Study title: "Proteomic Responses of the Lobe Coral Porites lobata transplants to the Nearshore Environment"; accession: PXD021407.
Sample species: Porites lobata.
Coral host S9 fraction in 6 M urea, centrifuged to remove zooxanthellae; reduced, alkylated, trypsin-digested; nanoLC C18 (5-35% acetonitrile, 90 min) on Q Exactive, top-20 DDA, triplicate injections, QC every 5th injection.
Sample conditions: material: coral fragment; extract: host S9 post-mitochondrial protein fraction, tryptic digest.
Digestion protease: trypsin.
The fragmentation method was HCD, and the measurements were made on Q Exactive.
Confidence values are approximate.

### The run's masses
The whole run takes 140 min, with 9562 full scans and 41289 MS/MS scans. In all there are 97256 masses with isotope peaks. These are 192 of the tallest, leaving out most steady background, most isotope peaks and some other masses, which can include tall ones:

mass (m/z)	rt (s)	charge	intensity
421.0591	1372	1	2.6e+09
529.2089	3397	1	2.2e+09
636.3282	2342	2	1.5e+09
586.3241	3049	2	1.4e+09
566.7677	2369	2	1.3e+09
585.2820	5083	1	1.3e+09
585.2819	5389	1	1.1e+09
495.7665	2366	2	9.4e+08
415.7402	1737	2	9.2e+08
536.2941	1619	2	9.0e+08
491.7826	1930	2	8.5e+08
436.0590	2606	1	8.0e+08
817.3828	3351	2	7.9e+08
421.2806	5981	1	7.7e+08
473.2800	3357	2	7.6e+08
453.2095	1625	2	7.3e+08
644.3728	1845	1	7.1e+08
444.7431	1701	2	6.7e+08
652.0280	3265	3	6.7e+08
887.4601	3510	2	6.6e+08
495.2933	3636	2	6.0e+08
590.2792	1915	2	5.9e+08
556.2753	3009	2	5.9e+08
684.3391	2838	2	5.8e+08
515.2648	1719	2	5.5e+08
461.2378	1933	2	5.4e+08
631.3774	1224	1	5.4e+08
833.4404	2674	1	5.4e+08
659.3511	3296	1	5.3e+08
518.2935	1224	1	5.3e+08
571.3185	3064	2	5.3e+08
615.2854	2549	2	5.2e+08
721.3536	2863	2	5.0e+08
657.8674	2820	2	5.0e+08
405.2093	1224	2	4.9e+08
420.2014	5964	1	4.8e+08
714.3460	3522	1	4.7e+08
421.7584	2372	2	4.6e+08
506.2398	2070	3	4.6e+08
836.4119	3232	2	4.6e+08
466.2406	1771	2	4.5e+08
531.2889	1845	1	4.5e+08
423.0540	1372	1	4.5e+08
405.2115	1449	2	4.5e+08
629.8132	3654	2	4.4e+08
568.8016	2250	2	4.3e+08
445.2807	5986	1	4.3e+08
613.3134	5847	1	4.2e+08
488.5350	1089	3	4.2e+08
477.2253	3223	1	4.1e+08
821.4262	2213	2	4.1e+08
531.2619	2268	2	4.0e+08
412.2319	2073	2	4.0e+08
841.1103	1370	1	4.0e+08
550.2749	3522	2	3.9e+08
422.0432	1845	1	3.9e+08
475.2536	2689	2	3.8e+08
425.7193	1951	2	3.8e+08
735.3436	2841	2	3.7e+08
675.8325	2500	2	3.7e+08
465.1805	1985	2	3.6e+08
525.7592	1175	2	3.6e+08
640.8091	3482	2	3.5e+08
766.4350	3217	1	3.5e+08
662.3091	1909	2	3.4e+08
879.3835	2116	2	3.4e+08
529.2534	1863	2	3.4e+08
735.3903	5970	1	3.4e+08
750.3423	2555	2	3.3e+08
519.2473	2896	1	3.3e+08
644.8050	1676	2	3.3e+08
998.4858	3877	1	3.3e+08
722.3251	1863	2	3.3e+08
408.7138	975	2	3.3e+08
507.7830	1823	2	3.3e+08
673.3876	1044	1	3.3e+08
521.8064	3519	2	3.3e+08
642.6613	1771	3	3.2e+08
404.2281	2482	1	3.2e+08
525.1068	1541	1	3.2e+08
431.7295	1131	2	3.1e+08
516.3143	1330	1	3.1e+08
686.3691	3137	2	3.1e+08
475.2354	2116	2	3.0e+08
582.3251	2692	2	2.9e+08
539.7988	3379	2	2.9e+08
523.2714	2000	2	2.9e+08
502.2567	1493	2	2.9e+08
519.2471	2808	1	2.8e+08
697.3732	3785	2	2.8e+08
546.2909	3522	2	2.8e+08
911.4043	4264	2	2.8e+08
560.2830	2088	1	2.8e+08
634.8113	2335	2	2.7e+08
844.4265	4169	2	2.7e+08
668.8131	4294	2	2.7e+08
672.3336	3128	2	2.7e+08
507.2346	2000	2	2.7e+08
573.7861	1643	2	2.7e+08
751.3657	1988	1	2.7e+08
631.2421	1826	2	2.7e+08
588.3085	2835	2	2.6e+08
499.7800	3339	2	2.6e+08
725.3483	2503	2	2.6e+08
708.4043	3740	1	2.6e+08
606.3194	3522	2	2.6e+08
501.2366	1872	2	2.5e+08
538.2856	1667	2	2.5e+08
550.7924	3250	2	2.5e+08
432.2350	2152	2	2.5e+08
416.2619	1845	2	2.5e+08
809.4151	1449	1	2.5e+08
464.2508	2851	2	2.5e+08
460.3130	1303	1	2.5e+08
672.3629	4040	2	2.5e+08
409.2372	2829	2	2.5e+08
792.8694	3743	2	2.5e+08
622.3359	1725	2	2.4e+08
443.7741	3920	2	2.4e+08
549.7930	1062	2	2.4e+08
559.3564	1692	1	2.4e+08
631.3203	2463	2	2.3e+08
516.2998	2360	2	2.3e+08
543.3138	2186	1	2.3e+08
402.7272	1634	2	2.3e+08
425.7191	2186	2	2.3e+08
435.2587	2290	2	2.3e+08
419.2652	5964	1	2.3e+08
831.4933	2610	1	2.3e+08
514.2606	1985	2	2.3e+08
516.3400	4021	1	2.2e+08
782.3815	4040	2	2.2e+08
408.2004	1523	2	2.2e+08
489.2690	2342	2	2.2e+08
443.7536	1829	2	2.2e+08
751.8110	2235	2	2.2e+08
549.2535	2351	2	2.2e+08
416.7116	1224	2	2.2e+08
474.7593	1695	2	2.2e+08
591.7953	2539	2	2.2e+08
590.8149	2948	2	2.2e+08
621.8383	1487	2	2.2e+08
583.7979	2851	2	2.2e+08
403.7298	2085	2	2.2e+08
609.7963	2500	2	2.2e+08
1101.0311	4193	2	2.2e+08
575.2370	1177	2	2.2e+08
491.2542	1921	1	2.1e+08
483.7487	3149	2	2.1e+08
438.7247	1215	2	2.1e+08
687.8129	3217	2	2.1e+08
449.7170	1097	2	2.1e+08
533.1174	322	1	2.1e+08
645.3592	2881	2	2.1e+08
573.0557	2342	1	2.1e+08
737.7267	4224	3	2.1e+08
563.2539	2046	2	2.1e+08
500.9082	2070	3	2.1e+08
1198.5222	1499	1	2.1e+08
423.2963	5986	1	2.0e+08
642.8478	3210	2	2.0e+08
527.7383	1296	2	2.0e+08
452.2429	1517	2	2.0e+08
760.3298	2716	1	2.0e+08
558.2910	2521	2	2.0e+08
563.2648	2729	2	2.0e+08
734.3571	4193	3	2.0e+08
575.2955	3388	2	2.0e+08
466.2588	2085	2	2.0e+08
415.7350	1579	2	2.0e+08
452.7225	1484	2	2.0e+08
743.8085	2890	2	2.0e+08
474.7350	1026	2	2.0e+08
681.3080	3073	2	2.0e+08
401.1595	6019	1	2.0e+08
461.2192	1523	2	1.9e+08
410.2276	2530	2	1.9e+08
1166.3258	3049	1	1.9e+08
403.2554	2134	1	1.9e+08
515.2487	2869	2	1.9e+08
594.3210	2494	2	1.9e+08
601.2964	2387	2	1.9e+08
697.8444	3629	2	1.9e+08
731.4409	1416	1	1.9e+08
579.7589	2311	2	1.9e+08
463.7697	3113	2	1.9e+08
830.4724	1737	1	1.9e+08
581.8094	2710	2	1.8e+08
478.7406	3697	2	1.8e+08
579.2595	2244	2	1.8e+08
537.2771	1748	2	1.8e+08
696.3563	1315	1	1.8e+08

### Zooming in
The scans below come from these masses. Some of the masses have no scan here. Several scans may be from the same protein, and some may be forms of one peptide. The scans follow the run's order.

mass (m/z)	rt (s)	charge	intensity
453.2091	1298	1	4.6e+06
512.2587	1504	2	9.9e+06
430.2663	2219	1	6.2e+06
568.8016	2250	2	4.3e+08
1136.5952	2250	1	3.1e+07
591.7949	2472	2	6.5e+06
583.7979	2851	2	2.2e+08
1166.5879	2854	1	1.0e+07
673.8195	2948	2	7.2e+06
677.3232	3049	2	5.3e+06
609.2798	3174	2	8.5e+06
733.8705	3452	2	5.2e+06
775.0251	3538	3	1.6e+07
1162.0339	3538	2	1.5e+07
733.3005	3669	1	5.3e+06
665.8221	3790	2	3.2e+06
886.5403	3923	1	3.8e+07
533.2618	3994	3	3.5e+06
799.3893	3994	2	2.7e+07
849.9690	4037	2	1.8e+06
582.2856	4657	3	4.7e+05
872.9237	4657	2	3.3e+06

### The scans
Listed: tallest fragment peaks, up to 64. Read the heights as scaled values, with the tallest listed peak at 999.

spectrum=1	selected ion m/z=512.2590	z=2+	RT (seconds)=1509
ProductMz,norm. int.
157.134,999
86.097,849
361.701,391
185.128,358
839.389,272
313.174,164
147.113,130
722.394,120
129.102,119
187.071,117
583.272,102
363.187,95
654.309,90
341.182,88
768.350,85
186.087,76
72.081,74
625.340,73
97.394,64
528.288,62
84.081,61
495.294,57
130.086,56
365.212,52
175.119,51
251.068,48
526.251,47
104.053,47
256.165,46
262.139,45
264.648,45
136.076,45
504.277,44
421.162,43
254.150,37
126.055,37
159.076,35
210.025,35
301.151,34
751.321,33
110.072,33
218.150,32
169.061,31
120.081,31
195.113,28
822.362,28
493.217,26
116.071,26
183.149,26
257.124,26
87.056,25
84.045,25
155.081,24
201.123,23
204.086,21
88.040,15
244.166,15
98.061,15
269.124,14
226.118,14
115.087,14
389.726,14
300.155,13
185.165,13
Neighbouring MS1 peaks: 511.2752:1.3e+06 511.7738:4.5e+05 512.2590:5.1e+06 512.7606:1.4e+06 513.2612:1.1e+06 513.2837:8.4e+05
Leading candidate: AIANAGYTDK (firm)
Protein: Enolase (PLOB_00039438, A0ABN8MYC1)
Ion assignments: 84.081 (Imm-K-17) | 86.097 (Imm-L/I) | 87.056 (Imm-N) | 88.040 (Imm-D) | 129.102 (y1-18) | 130.086 (y1-17) | 136.076 (Imm-Y) | 147.113 (y1) | 157.134 (a2) | 185.128 (b2) | 186.087 (internal AN) | 256.165 (b3) | 257.124 (internal ANA) | 262.139 (y2) | 363.187 (y3) | 526.251 (y4) | 583.272 (y5) | 654.309 (y6) | 751.321 (y7-17) | 768.350 (y7) | 822.362 (y8-17) | 839.389 (y8)

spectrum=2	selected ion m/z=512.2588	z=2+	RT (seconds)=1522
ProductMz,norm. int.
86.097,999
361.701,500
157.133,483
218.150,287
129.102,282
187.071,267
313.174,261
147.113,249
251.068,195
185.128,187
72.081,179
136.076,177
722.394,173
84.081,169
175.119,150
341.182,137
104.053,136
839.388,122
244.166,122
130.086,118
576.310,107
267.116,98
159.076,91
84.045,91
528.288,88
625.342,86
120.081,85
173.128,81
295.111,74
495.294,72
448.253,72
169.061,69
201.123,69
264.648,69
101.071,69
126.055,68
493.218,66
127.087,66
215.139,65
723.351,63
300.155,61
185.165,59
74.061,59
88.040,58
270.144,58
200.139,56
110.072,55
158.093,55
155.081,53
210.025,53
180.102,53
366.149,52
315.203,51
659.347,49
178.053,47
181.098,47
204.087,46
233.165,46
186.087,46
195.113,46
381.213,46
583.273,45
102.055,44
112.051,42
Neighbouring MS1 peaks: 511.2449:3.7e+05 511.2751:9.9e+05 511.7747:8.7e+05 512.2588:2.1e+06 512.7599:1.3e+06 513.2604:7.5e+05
Leading candidate: AIANAGYTDK (tentative)
Protein: Enolase (PLOB_00039438, A0ABN8MYC1), if the peptide is right
Ion assignments: 74.061 (Imm-T) | 84.081 (Imm-K-17) | 86.097 (Imm-L/I) | 88.040 (Imm-D) | 129.102 (y1-18) | 130.086 (y1-17) | 136.076 (Imm-Y) | 147.113 (y1) | 157.133 (a2) | 185.128 (b2) | 583.273 (y5) | 839.388 (y8)

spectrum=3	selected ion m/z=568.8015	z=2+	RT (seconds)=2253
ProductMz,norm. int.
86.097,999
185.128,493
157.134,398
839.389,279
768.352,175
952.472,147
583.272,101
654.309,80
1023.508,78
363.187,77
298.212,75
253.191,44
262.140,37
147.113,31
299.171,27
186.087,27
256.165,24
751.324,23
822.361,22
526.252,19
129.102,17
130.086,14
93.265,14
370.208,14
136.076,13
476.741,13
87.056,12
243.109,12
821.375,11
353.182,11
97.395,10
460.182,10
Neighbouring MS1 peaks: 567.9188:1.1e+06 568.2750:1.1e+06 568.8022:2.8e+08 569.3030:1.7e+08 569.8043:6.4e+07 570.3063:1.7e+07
Relative to scan 1, this peptide measures about 113.09 Da heavier. Shared peaks include scan 1's y1, y2, y3, y4, y5, y6, y7 and y8. Moved by the same mass: scan 1's b2 to 298.212 (b3 here).
Leading candidate: IAIANAGYTDK (firm)
Protein: Enolase (PLOB_00039438, A0ABN8MYC1)
Ion assignments: 86.097 (Imm-L/I) | 87.056 (Imm-N) | 129.102 (y1-18) | 130.086 (y1-17) | 136.076 (Imm-Y) | 147.113 (y1) | 157.134 (a2) | 185.128 (b2) | 186.087 (internal AN) | 243.109 (internal NAG) | 256.165 (internal AIA) | 262.140 (y2) | 298.212 (b3) | 299.171 (internal IAN) | 363.187 (y3) | 370.208 (internal AIAN) | 476.741 (y9^2) | 526.252 (y4) | 583.272 (y5) | 654.309 (y6) | 751.324 (y7-17) | 768.352 (y7) | 821.375 (y8-18) | 822.361 (y8-17) | 839.389 (y8) | 952.472 (y9) | 1023.508 (y10)

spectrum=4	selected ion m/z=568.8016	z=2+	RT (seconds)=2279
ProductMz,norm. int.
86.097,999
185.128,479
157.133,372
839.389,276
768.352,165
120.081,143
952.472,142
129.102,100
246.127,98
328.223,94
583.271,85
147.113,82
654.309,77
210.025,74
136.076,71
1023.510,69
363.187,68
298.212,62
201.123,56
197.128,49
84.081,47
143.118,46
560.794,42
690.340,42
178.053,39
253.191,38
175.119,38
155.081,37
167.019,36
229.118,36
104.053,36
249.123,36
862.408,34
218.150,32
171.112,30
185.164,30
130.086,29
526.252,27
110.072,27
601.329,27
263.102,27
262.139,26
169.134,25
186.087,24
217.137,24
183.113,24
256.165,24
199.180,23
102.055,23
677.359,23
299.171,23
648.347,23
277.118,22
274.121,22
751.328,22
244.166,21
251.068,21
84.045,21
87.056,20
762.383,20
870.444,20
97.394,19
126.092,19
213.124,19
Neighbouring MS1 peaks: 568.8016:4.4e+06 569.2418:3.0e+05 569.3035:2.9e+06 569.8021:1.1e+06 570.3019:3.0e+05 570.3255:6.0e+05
Same precursor as scan 3 and at about the same time. The peaks in common include scan 3's y3, y4, y5, y6, y7, y8, y9 and y10.
Leading candidate: IAIANAGYTDK (firm)
Protein: Enolase (PLOB_00039438, A0ABN8MYC1)
Ion assignments: 84.081 (Imm-K-17) | 86.097 (Imm-L/I) | 87.056 (Imm-N) | 129.102 (y1-18) | 130.086 (y1-17) | 136.076 (Imm-Y) | 147.113 (y1) | 157.133 (a2) | 185.128 (b2) | 186.087 (internal AN) | 256.165 (internal AIA) | 262.139 (y2) | 298.212 (b3) | 299.171 (internal IAN) | 363.187 (y3) | 526.252 (y4) | 583.271 (y5) | 654.309 (y6) | 751.328 (y7-17) | 768.352 (y7) | 839.389 (y8) | 952.472 (y9) | 1023.510 (y10)

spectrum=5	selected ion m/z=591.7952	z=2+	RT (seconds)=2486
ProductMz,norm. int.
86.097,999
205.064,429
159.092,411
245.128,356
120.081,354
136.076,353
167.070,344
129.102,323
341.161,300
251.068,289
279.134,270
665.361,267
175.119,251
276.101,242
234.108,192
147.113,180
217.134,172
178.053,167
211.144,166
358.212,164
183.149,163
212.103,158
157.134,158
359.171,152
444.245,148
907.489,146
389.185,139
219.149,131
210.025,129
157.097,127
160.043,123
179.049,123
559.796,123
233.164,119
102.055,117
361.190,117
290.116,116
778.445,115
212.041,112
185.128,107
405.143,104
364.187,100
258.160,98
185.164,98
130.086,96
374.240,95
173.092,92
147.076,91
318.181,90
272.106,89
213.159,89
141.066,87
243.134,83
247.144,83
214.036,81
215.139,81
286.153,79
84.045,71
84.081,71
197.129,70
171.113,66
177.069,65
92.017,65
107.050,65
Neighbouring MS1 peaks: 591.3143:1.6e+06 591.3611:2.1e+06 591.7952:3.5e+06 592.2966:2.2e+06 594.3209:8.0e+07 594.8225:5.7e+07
Leading candidate: M(ox)GAEIYQNLK (firm)
Protein: Enolase (PLOB_00039438, A0ABN8MYC1)
Ion assignments: 84.045 (Imm-E-18) | 84.081 (Imm-K-17) | 86.097 (Imm-L/I) | 102.055 (Imm-E) | 129.102 (y1-18) | 130.086 (y1-17) | 136.076 (Imm-Y) | 141.066 (b2-64) | 147.113 (y1) | 177.069 (a2) | 205.064 (b2) | 212.103 (b3-64) | 276.101 (b3) | 374.240 (y3) | 405.143 (b4) | 559.796 (parent-64^2) | 665.361 (y5) | 778.445 (y6) | 907.489 (y7)

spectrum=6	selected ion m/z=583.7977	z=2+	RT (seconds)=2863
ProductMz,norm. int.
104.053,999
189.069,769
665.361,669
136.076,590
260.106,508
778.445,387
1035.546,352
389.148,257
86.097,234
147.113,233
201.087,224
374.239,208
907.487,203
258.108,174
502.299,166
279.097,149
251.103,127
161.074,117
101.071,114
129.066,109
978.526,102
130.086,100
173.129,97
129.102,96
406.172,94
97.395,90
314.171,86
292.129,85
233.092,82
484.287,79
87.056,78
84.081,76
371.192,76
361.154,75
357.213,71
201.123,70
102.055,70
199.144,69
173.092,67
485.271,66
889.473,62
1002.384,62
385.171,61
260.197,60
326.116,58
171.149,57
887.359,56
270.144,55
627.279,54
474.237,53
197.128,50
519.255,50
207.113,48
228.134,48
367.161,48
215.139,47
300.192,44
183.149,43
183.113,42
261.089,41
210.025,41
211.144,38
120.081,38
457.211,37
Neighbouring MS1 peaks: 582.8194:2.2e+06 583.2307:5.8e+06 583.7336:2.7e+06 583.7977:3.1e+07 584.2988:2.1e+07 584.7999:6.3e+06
Compared with scan 5, this peptide measures about 16.00 Da lighter. Shared peaks include scan 5's y1, y3, y5, y6 and y7. Moved by the same mass: scan 5's b2 to 189.069, b3 to 260.106, b4 to 389.148.
Leading candidate: MGAEIYQNLK (firm)
Protein: Enolase (PLOB_00039438, A0ABN8MYC1)
Ion assignments: 84.081 (Imm-K-17) | 86.097 (Imm-L/I) | 87.056 (Imm-N) | 101.071 (Imm-Q) | 102.055 (Imm-E) | 104.053 (Imm-M) | 129.066 (internal GA) | 129.102 (y1-18) | 130.086 (y1-17) | 136.076 (Imm-Y) | 147.113 (y1) | 161.074 (a2) | 173.092 (internal AE-28) | 189.069 (b2) | 201.087 (internal AE) | 228.134 (internal NL) | 258.108 (internal GAE) | 260.106 (b3) | 260.197 (y2) | 292.129 (internal YQ) | 314.171 (internal AEI) | 357.213 (y3-17) | 361.154 (a4) | 371.192 (internal GAEI) | 374.239 (y3) | 389.148 (b4) | 406.172 (internal YQN) | 484.287 (y4-18) | 485.271 (y4-17) | 502.299 (y4) | 519.255 (internal IYQN) | 665.361 (y5) | 778.445 (y6) | 889.473 (y7-18) | 907.487 (y7) | 978.526 (y8) | 1035.546 (y9)

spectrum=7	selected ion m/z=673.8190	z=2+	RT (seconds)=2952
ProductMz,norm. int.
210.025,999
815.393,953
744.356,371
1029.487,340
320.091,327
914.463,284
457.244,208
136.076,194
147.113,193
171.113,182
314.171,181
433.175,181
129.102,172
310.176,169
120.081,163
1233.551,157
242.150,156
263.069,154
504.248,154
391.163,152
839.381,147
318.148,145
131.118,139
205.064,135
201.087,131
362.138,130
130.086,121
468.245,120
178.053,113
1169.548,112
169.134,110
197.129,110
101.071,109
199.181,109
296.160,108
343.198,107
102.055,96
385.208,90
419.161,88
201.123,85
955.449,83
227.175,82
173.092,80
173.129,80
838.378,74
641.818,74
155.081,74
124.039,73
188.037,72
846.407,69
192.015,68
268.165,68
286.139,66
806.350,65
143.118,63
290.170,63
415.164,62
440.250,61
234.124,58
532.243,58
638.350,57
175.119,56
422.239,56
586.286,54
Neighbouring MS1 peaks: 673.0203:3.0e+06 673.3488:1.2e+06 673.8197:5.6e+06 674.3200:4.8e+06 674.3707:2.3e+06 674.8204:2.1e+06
Leading candidate: IGM(ox)DVAASEFYK (firm)
Protein: Enolase (PLOB_00039438, A0ABN8MYC1)
Ion assignments: 102.055 (Imm-E) | 120.081 (Imm-F) | 129.102 (y1-18) | 130.086 (y1-17) | 136.076 (Imm-Y) | 143.118 (a2) | 147.113 (y1) | 171.113 (b2) | 205.064 (internal GM(ox)) | 242.150 (internal VAA) | 263.069 (internal M(ox)D) | 286.139 (internal DVA) | 310.176 (y2) | 318.148 (b3) | 320.091 (internal GM(ox)D) | 362.138 (internal M(ox)DV) | 415.164 (b4-18) | 419.161 (internal GM(ox)DV) | 433.175 (b4) | 457.244 (y3) | 468.245 (b5-64) | 504.248 (a5) | 532.243 (b5) | 586.286 (y4) | 641.818 (parent-64^2) | 744.356 (y6) | 815.393 (y7) | 914.463 (y8) | 1029.487 (y9) | 1169.548 (y11-64) | 1233.551 (y11)

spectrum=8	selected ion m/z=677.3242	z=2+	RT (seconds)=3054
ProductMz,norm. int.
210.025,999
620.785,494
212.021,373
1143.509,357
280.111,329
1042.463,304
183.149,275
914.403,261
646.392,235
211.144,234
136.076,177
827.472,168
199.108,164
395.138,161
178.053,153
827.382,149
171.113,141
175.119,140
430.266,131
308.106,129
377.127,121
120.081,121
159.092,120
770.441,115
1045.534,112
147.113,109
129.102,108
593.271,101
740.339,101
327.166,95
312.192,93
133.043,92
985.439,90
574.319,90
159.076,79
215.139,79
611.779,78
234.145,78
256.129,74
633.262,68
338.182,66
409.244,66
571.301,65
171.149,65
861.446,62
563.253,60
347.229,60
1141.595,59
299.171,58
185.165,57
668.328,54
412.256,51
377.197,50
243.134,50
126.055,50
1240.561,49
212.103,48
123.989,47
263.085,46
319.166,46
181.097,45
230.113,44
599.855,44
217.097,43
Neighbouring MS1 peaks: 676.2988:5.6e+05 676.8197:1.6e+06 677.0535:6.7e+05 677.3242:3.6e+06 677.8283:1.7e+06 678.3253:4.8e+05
Leading candidate: LPTGASSFSEAMR (firm)
Protein: Enolase (PLOB_00039438, A0ABN8MYC1)
Ion assignments: 120.081 (Imm-F) | 175.119 (y1) | 183.149 (a2) | 211.144 (b2) | 212.103 (internal TGA-18) | 230.113 (internal TGA) | 256.129 (internal PTG) | 312.192 (b3) | 327.166 (internal PTGA) | 377.197 (y3) | 563.253 (y11-18^2) | 593.271 (y5) | 611.779 (y12-18^2) | 620.785 (y12^2) | 668.328 (parent-18^2) | 740.339 (y6) | 914.403 (y8) | 985.439 (y9) | 1042.463 (y10) | 1143.509 (y11) | 1240.561 (y12)

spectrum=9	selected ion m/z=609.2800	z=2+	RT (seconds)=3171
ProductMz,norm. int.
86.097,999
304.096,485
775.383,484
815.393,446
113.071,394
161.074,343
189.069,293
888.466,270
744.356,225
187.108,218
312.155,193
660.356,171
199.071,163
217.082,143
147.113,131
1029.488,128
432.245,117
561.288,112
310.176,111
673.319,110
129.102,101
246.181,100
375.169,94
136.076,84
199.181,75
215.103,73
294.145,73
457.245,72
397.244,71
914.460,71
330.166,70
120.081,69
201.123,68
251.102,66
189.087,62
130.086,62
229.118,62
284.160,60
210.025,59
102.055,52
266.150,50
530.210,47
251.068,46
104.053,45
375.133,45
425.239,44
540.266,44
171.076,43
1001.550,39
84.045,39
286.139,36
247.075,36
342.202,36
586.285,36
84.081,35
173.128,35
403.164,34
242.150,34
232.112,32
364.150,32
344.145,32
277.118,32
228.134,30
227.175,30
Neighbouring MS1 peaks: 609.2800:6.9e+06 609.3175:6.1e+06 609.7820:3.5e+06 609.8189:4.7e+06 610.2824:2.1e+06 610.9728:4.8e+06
Compared with scan 7, this peptide measures about 129.08 Da lighter. Recurring here: that scan's y1, y2, y3, y4, y6, y7, y8 and y9. Moved by the same mass: scan 7's b3 to 189.069 (b2 here), b4 to 304.096 (b3 here), b5 to 403.164 (b4 here).
Leading candidate: GMDVAASEFYK (firm)
Protein: Enolase (PLOB_00039438, A0ABN8MYC1)
Ion assignments: 84.045 (Imm-E-18) | 84.081 (Imm-K-17) | 102.055 (Imm-E) | 104.053 (Imm-M) | 120.081 (Imm-F) | 129.102 (y1-18) | 130.086 (y1-17) | 136.076 (Imm-Y) | 147.113 (y1) | 161.074 (a2) | 189.069 (b2) | 242.150 (internal VAA) | 286.139 (internal DVA) | 304.096 (b3) | 310.176 (y2) | 364.150 (internal SEF) | 375.169 (a4) | 403.164 (b4) | 457.245 (y3) | 586.285 (y4) | 673.319 (y5) | 744.356 (y6) | 815.393 (y7) | 914.460 (y8) | 1029.488 (y9)

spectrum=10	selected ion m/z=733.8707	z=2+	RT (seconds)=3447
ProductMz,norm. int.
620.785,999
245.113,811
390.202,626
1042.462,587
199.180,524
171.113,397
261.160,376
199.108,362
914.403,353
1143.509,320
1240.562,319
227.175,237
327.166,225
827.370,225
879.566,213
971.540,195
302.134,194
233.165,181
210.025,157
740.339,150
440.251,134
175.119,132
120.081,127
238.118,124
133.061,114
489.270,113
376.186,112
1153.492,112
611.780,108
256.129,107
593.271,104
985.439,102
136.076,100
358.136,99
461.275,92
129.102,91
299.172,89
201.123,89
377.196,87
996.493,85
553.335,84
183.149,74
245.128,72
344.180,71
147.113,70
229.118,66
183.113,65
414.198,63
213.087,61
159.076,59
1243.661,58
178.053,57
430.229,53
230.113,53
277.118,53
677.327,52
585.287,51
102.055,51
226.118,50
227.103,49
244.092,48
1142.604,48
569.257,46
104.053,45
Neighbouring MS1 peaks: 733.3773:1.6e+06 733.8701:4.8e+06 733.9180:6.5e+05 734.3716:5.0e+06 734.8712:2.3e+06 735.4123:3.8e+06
Relative to scan 8, this peptide measures about 113.09 Da heavier. Shared peaks include that scan's y5, y6, y8, y9, y10, y11, y12 and y12^2.
Leading candidate: LLPTGASSFSEAMR (firm)
Protein: Enolase (PLOB_00039438, A0ABN8MYC1)
Ion assignments: 102.055 (Imm-E) | 104.053 (Imm-M) | 120.081 (Imm-F) | 159.076 (internal TG) | 171.113 (internal PT-28) | 175.119 (y1) | 199.108 (internal PT) | 199.180 (a2) | 227.175 (b2) | 230.113 (internal TGA) | 238.118 (internal PTG-18) | 256.129 (internal PTG) | 327.166 (internal PTGA) | 377.196 (y3) | 414.198 (internal PTGAS) | 553.335 (b6) | 593.271 (y5) | 611.780 (y12-18^2) | 620.785 (y12^2) | 677.327 (y13^2) | 740.339 (y6) | 827.370 (y7) | 914.403 (y8) | 985.439 (y9) | 1042.462 (y10) | 1143.509 (y11) | 1240.562 (y12)

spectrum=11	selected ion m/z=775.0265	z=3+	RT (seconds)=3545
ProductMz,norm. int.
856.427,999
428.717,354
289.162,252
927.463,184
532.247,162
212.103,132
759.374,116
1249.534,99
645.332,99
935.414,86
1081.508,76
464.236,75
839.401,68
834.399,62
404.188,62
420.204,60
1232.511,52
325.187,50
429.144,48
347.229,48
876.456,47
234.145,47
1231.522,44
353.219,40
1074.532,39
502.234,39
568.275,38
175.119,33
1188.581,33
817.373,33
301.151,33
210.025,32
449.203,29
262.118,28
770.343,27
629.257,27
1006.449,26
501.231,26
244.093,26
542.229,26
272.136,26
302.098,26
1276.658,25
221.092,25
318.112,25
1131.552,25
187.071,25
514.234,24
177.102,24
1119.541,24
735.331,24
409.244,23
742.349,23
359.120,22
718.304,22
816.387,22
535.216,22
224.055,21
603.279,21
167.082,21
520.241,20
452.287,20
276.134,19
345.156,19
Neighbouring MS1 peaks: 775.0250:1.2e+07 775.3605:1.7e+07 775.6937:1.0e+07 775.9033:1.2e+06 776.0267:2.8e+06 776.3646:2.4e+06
Leading candidate: YGIDATNVGDEGGFAPNIQDNR (firm)
Protein: Enolase (PLOB_00039438, A0ABN8MYC1)
Ion assignments: 175.119 (y1) | 187.071 (internal DA) | 212.103 (internal PN) | 221.092 (b2) | 244.093 (internal QD) | 262.118 (internal GGF) | 272.136 (y2-17) | 276.134 (internal GFA) | 289.162 (y2) | 302.098 (internal GDE) | 325.187 (internal PNI) | 359.120 (internal GDEG) | 404.188 (y3) | 420.204 (y7-17^2) | 428.717 (y7^2) | 449.203 (b4) | 464.236 (y8^2) | 502.234 (b5-18) | 514.234 (y4-18) | 520.241 (b5) | 532.247 (y4) | 568.275 (internal PNIQD) | 603.279 (b6-18) | 645.332 (y5) | 718.304 (b7-17) | 735.331 (b7) | 742.349 (y6-17) | 759.374 (y6) | 816.387 (b8-18) | 817.373 (b8-17) | 834.399 (b8) | 839.401 (y7-17) | 856.427 (y7) | 927.463 (y8) | 1006.449 (b10) | 1074.532 (y9) | 1131.552 (y10) | 1188.581 (y11) | 1231.522 (b13-18) | 1232.511 (b13-17) | 1249.534 (b13)

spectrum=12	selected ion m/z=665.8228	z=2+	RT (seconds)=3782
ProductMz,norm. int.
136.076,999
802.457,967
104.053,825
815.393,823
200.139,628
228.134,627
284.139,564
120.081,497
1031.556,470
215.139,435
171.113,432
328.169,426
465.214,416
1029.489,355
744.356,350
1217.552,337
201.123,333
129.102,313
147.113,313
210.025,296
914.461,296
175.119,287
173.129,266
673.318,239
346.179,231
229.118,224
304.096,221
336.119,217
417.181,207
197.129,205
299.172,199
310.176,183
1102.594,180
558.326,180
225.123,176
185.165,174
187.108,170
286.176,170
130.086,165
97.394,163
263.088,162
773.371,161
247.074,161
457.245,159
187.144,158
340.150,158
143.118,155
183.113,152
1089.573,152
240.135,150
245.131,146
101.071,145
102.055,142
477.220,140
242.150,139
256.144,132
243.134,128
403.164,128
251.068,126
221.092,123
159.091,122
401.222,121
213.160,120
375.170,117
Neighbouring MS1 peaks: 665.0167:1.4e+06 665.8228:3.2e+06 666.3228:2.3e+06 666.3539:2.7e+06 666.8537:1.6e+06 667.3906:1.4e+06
Compared with scan 7, the neutral mass is about 15.99 Da lighter. Shared peaks include that scan's b2, y1, y2, y3, y6, y7, y8 and y9. Shifted by that mass: scan 7's b4 to 417.181, y11 to 1217.552.
Leading candidate: IGMDVAASEFYK (firm)
Protein: Enolase (PLOB_00039438, A0ABN8MYC1)
Ion assignments: 102.055 (Imm-E) | 104.053 (Imm-M) | 120.081 (Imm-F) | 129.102 (y1-18) | 130.086 (y1-17) | 136.076 (Imm-Y) | 143.118 (a2) | 147.113 (y1) | 171.113 (b2) | 242.150 (internal VAA) | 284.139 (b3-18) | 304.096 (internal GMD) | 310.176 (y2) | 403.164 (internal GMDV) | 417.181 (b4) | 457.245 (y3) | 673.318 (y5) | 744.356 (y6) | 815.393 (y7) | 914.461 (y8) | 1029.489 (y9) | 1217.552 (y11)

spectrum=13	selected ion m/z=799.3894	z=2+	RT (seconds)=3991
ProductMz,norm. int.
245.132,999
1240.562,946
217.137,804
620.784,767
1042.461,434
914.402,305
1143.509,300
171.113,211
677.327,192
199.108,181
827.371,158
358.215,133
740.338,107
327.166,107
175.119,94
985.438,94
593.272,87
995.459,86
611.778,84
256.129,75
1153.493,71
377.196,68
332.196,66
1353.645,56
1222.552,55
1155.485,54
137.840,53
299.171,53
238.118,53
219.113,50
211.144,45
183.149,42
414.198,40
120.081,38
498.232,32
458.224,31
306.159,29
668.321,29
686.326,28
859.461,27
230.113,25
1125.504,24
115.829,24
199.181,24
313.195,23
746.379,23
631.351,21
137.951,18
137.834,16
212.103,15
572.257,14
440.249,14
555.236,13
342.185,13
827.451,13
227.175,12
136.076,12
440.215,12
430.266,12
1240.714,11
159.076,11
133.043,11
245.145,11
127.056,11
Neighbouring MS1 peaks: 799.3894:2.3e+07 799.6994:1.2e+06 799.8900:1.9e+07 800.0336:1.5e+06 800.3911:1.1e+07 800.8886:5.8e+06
Relative to scan 10, this peptide measures about 131.04 Da heavier. Shared peaks include scan 10's y7, y8, y9, y10, y11, y12, y12^2 and y13^2. Moved by the same mass: that scan's b2 to 358.215 (b3 here).
Leading candidate: MLLPTGASSFSEAMR (firm)
Protein: Enolase (PLOB_00039438, A0ABN8MYC1)
Ion assignments: 120.081 (Imm-F) | 159.076 (internal TG) | 171.113 (internal PT-28) | 175.119 (y1) | 183.149 (internal LP-28) | 199.108 (internal PT) | 199.181 (internal LL-28) | 211.144 (internal LP) | 212.103 (internal TGA-18) | 217.137 (a2) | 227.175 (internal LL) | 230.113 (internal TGA) | 238.118 (internal PTG-18) | 245.132 (b2) | 256.129 (internal PTG) | 306.159 (y2) | 327.166 (internal PTGA) | 358.215 (b3) | 377.196 (y3) | 414.198 (internal PTGAS) | 572.257 (y11^2) | 593.272 (y5) | 611.778 (y12-18^2) | 620.784 (y12^2) | 668.321 (y13-18^2) | 677.327 (y13^2) | 740.338 (y6) | 827.371 (y7) | 914.402 (y8) | 985.438 (y9) | 1042.461 (y10) | 1125.504 (y11-18) | 1143.509 (y11) | 1222.552 (y12-18) | 1240.562 (y12) | 1353.645 (y13)

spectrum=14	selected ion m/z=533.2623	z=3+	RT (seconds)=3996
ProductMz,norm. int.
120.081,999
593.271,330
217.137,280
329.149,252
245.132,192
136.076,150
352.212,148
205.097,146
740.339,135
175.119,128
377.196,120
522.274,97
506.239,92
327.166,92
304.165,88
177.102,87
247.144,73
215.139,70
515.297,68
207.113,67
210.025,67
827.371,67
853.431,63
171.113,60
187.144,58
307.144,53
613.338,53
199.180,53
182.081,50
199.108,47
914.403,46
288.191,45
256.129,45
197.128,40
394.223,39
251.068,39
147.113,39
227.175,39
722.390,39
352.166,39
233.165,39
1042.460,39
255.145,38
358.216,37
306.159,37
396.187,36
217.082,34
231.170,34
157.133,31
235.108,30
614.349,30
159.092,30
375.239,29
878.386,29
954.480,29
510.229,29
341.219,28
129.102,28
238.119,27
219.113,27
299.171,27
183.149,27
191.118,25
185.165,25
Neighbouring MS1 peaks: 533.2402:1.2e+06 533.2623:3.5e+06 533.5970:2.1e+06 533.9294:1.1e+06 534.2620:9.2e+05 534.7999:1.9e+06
Same neutral mass as scan 13, in a different charge state and at about the same time. Recurring here: scan 13's y1, y2, y3, y5, y6, y7, y8 and y10.
Leading candidate: MLLPTGASSFSEAMR (firm)
Protein: Enolase (PLOB_00039438, A0ABN8MYC1)
Ion assignments: 120.081 (Imm-F) | 171.113 (internal PT-28) | 175.119 (y1) | 199.108 (internal PT) | 199.180 (internal LL-28) | 207.113 (internal SF-28) | 217.082 (internal SE) | 217.137 (a2) | 227.175 (internal LL) | 235.108 (internal SF) | 238.119 (internal PTG-18) | 245.132 (b2) | 256.129 (internal PTG) | 306.159 (y2) | 327.166 (internal PTGA) | 358.216 (b3) | 377.196 (y3) | 506.239 (y4) | 593.271 (y5) | 613.338 (b6) | 740.339 (y6) | 827.371 (y7) | 914.403 (y8) | 1042.460 (y10)

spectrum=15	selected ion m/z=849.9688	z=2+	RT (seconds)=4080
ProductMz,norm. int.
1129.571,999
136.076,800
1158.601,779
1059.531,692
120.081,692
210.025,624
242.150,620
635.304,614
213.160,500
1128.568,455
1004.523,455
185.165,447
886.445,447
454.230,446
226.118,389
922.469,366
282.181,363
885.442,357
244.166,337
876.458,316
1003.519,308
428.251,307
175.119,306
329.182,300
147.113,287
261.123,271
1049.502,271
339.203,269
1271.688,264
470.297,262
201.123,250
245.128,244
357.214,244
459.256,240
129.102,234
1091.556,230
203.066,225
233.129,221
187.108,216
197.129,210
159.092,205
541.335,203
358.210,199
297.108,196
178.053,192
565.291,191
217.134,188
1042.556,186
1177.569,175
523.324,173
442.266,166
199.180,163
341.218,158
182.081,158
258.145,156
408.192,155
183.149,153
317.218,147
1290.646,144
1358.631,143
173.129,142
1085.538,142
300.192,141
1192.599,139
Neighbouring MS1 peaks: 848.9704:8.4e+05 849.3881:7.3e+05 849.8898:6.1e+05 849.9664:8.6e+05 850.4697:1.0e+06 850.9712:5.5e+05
Leading candidate: VSIQIVGDDLTVTNPK (firm)
Protein: Enolase (PLOB_00039438, A0ABN8MYC1)
Ion assignments: 129.102 (y1-18) | 147.113 (y1) | 187.108 (b2) | 244.166 (y2) | 282.181 (b3-18) | 300.192 (b3) | 329.182 (internal SIQ) | 341.218 (internal QIV) | 358.210 (y3) | 428.251 (b4) | 442.266 (internal SIQI) | 459.256 (y4) | 523.324 (b5-18) | 541.335 (b5) | 1059.531 (y10) | 1158.601 (y11) | 1271.688 (y12)

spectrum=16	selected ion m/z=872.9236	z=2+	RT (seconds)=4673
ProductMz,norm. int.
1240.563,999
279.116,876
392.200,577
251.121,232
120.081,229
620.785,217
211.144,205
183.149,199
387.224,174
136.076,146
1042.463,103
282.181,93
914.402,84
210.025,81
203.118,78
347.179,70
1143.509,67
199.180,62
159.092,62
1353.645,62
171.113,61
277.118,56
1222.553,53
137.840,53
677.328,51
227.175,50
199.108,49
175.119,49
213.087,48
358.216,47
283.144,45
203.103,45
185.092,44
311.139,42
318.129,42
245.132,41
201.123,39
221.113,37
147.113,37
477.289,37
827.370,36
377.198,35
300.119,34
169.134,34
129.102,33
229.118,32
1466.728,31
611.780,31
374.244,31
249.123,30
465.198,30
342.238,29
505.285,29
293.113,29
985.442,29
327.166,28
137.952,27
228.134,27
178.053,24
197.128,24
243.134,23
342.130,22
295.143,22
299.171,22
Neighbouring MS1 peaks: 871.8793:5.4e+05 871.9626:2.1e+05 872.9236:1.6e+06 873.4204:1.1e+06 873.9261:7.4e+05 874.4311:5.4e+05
Against scan 14, this peptide measures about 147.07 Da heavier. Shared peaks include that scan's y1, y3, y7, y8 and y10. Moved by the same mass: scan 14's b2 to 392.200 (b3 here), b3 to 505.285 (b4 here).
Leading candidate: FMLLPTGASSFSEAMR (firm)
Protein: Enolase (PLOB_00039438, A0ABN8MYC1)
Ion assignments: 120.081 (Imm-F) | 171.113 (internal PT-28) | 175.119 (y1) | 183.149 (internal LP-28) | 199.108 (internal PT) | 199.180 (internal LL-28) | 211.144 (internal LP) | 227.175 (internal LL) | 245.132 (internal ML) | 251.121 (a2) | 279.116 (b2) | 327.166 (internal PTGA) | 358.216 (internal MLL) | 377.198 (y3) | 392.200 (b3) | 477.289 (a4) | 505.285 (b4) | 611.780 (y12-18^2) | 620.785 (y12^2) | 677.328 (y13^2) | 827.370 (y7) | 914.402 (y8) | 985.442 (y9) | 1042.463 (y10) | 1143.509 (y11) | 1222.553 (y12-18) | 1240.563 (y12) | 1353.645 (y13) | 1466.728 (y14)

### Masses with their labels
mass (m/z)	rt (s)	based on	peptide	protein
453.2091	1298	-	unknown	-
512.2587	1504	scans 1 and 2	AIANAGYTDK	Enolase (A0ABN8MYC1)
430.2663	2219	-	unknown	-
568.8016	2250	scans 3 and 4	IAIANAGYTDK	Enolase (A0ABN8MYC1)
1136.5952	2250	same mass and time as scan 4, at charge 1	IAIANAGYTDK	Enolase (A0ABN8MYC1)
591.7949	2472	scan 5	M(ox)GAEIYQNLK	Enolase (A0ABN8MYC1)
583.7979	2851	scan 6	MGAEIYQNLK	Enolase (A0ABN8MYC1)
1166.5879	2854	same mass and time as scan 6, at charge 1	MGAEIYQNLK	Enolase (A0ABN8MYC1)
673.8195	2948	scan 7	IGM(ox)DVAASEFYK	Enolase (A0ABN8MYC1)
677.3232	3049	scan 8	LPTGASSFSEAMR	Enolase (A0ABN8MYC1)
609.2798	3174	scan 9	GMDVAASEFYK	Enolase (A0ABN8MYC1)
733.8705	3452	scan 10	LLPTGASSFSEAMR	Enolase (A0ABN8MYC1)
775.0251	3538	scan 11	YGIDATNVGDEGGFAPNIQDNR	Enolase (A0ABN8MYC1)
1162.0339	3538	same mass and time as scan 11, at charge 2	YGIDATNVGDEGGFAPNIQDNR	Enolase (A0ABN8MYC1)
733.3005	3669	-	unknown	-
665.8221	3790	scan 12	IGMDVAASEFYK	Enolase (A0ABN8MYC1)
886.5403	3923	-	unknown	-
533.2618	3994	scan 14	MLLPTGASSFSEAMR	Enolase (A0ABN8MYC1)
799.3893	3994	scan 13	MLLPTGASSFSEAMR	Enolase (A0ABN8MYC1)
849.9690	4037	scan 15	VSIQIVGDDLTVTNPK	Enolase (A0ABN8MYC1)
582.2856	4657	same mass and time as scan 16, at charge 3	FMLLPTGASSFSEAMR	Enolase (A0ABN8MYC1)
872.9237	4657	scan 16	FMLLPTGASSFSEAMR	Enolase (A0ABN8MYC1)

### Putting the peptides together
- Scans 1, 3, 4, 5, 6, 7, 8, 9, 10, 11, 12, 13, 14, 15 and 16: 11 peptides of Enolase (PLOB_00039438, A0ABN8MYC1). These scans cover residues 285-310, 317-338, 346-356, 359-370 and 429-444 of its 551 residues. Scan 2 may belong here too.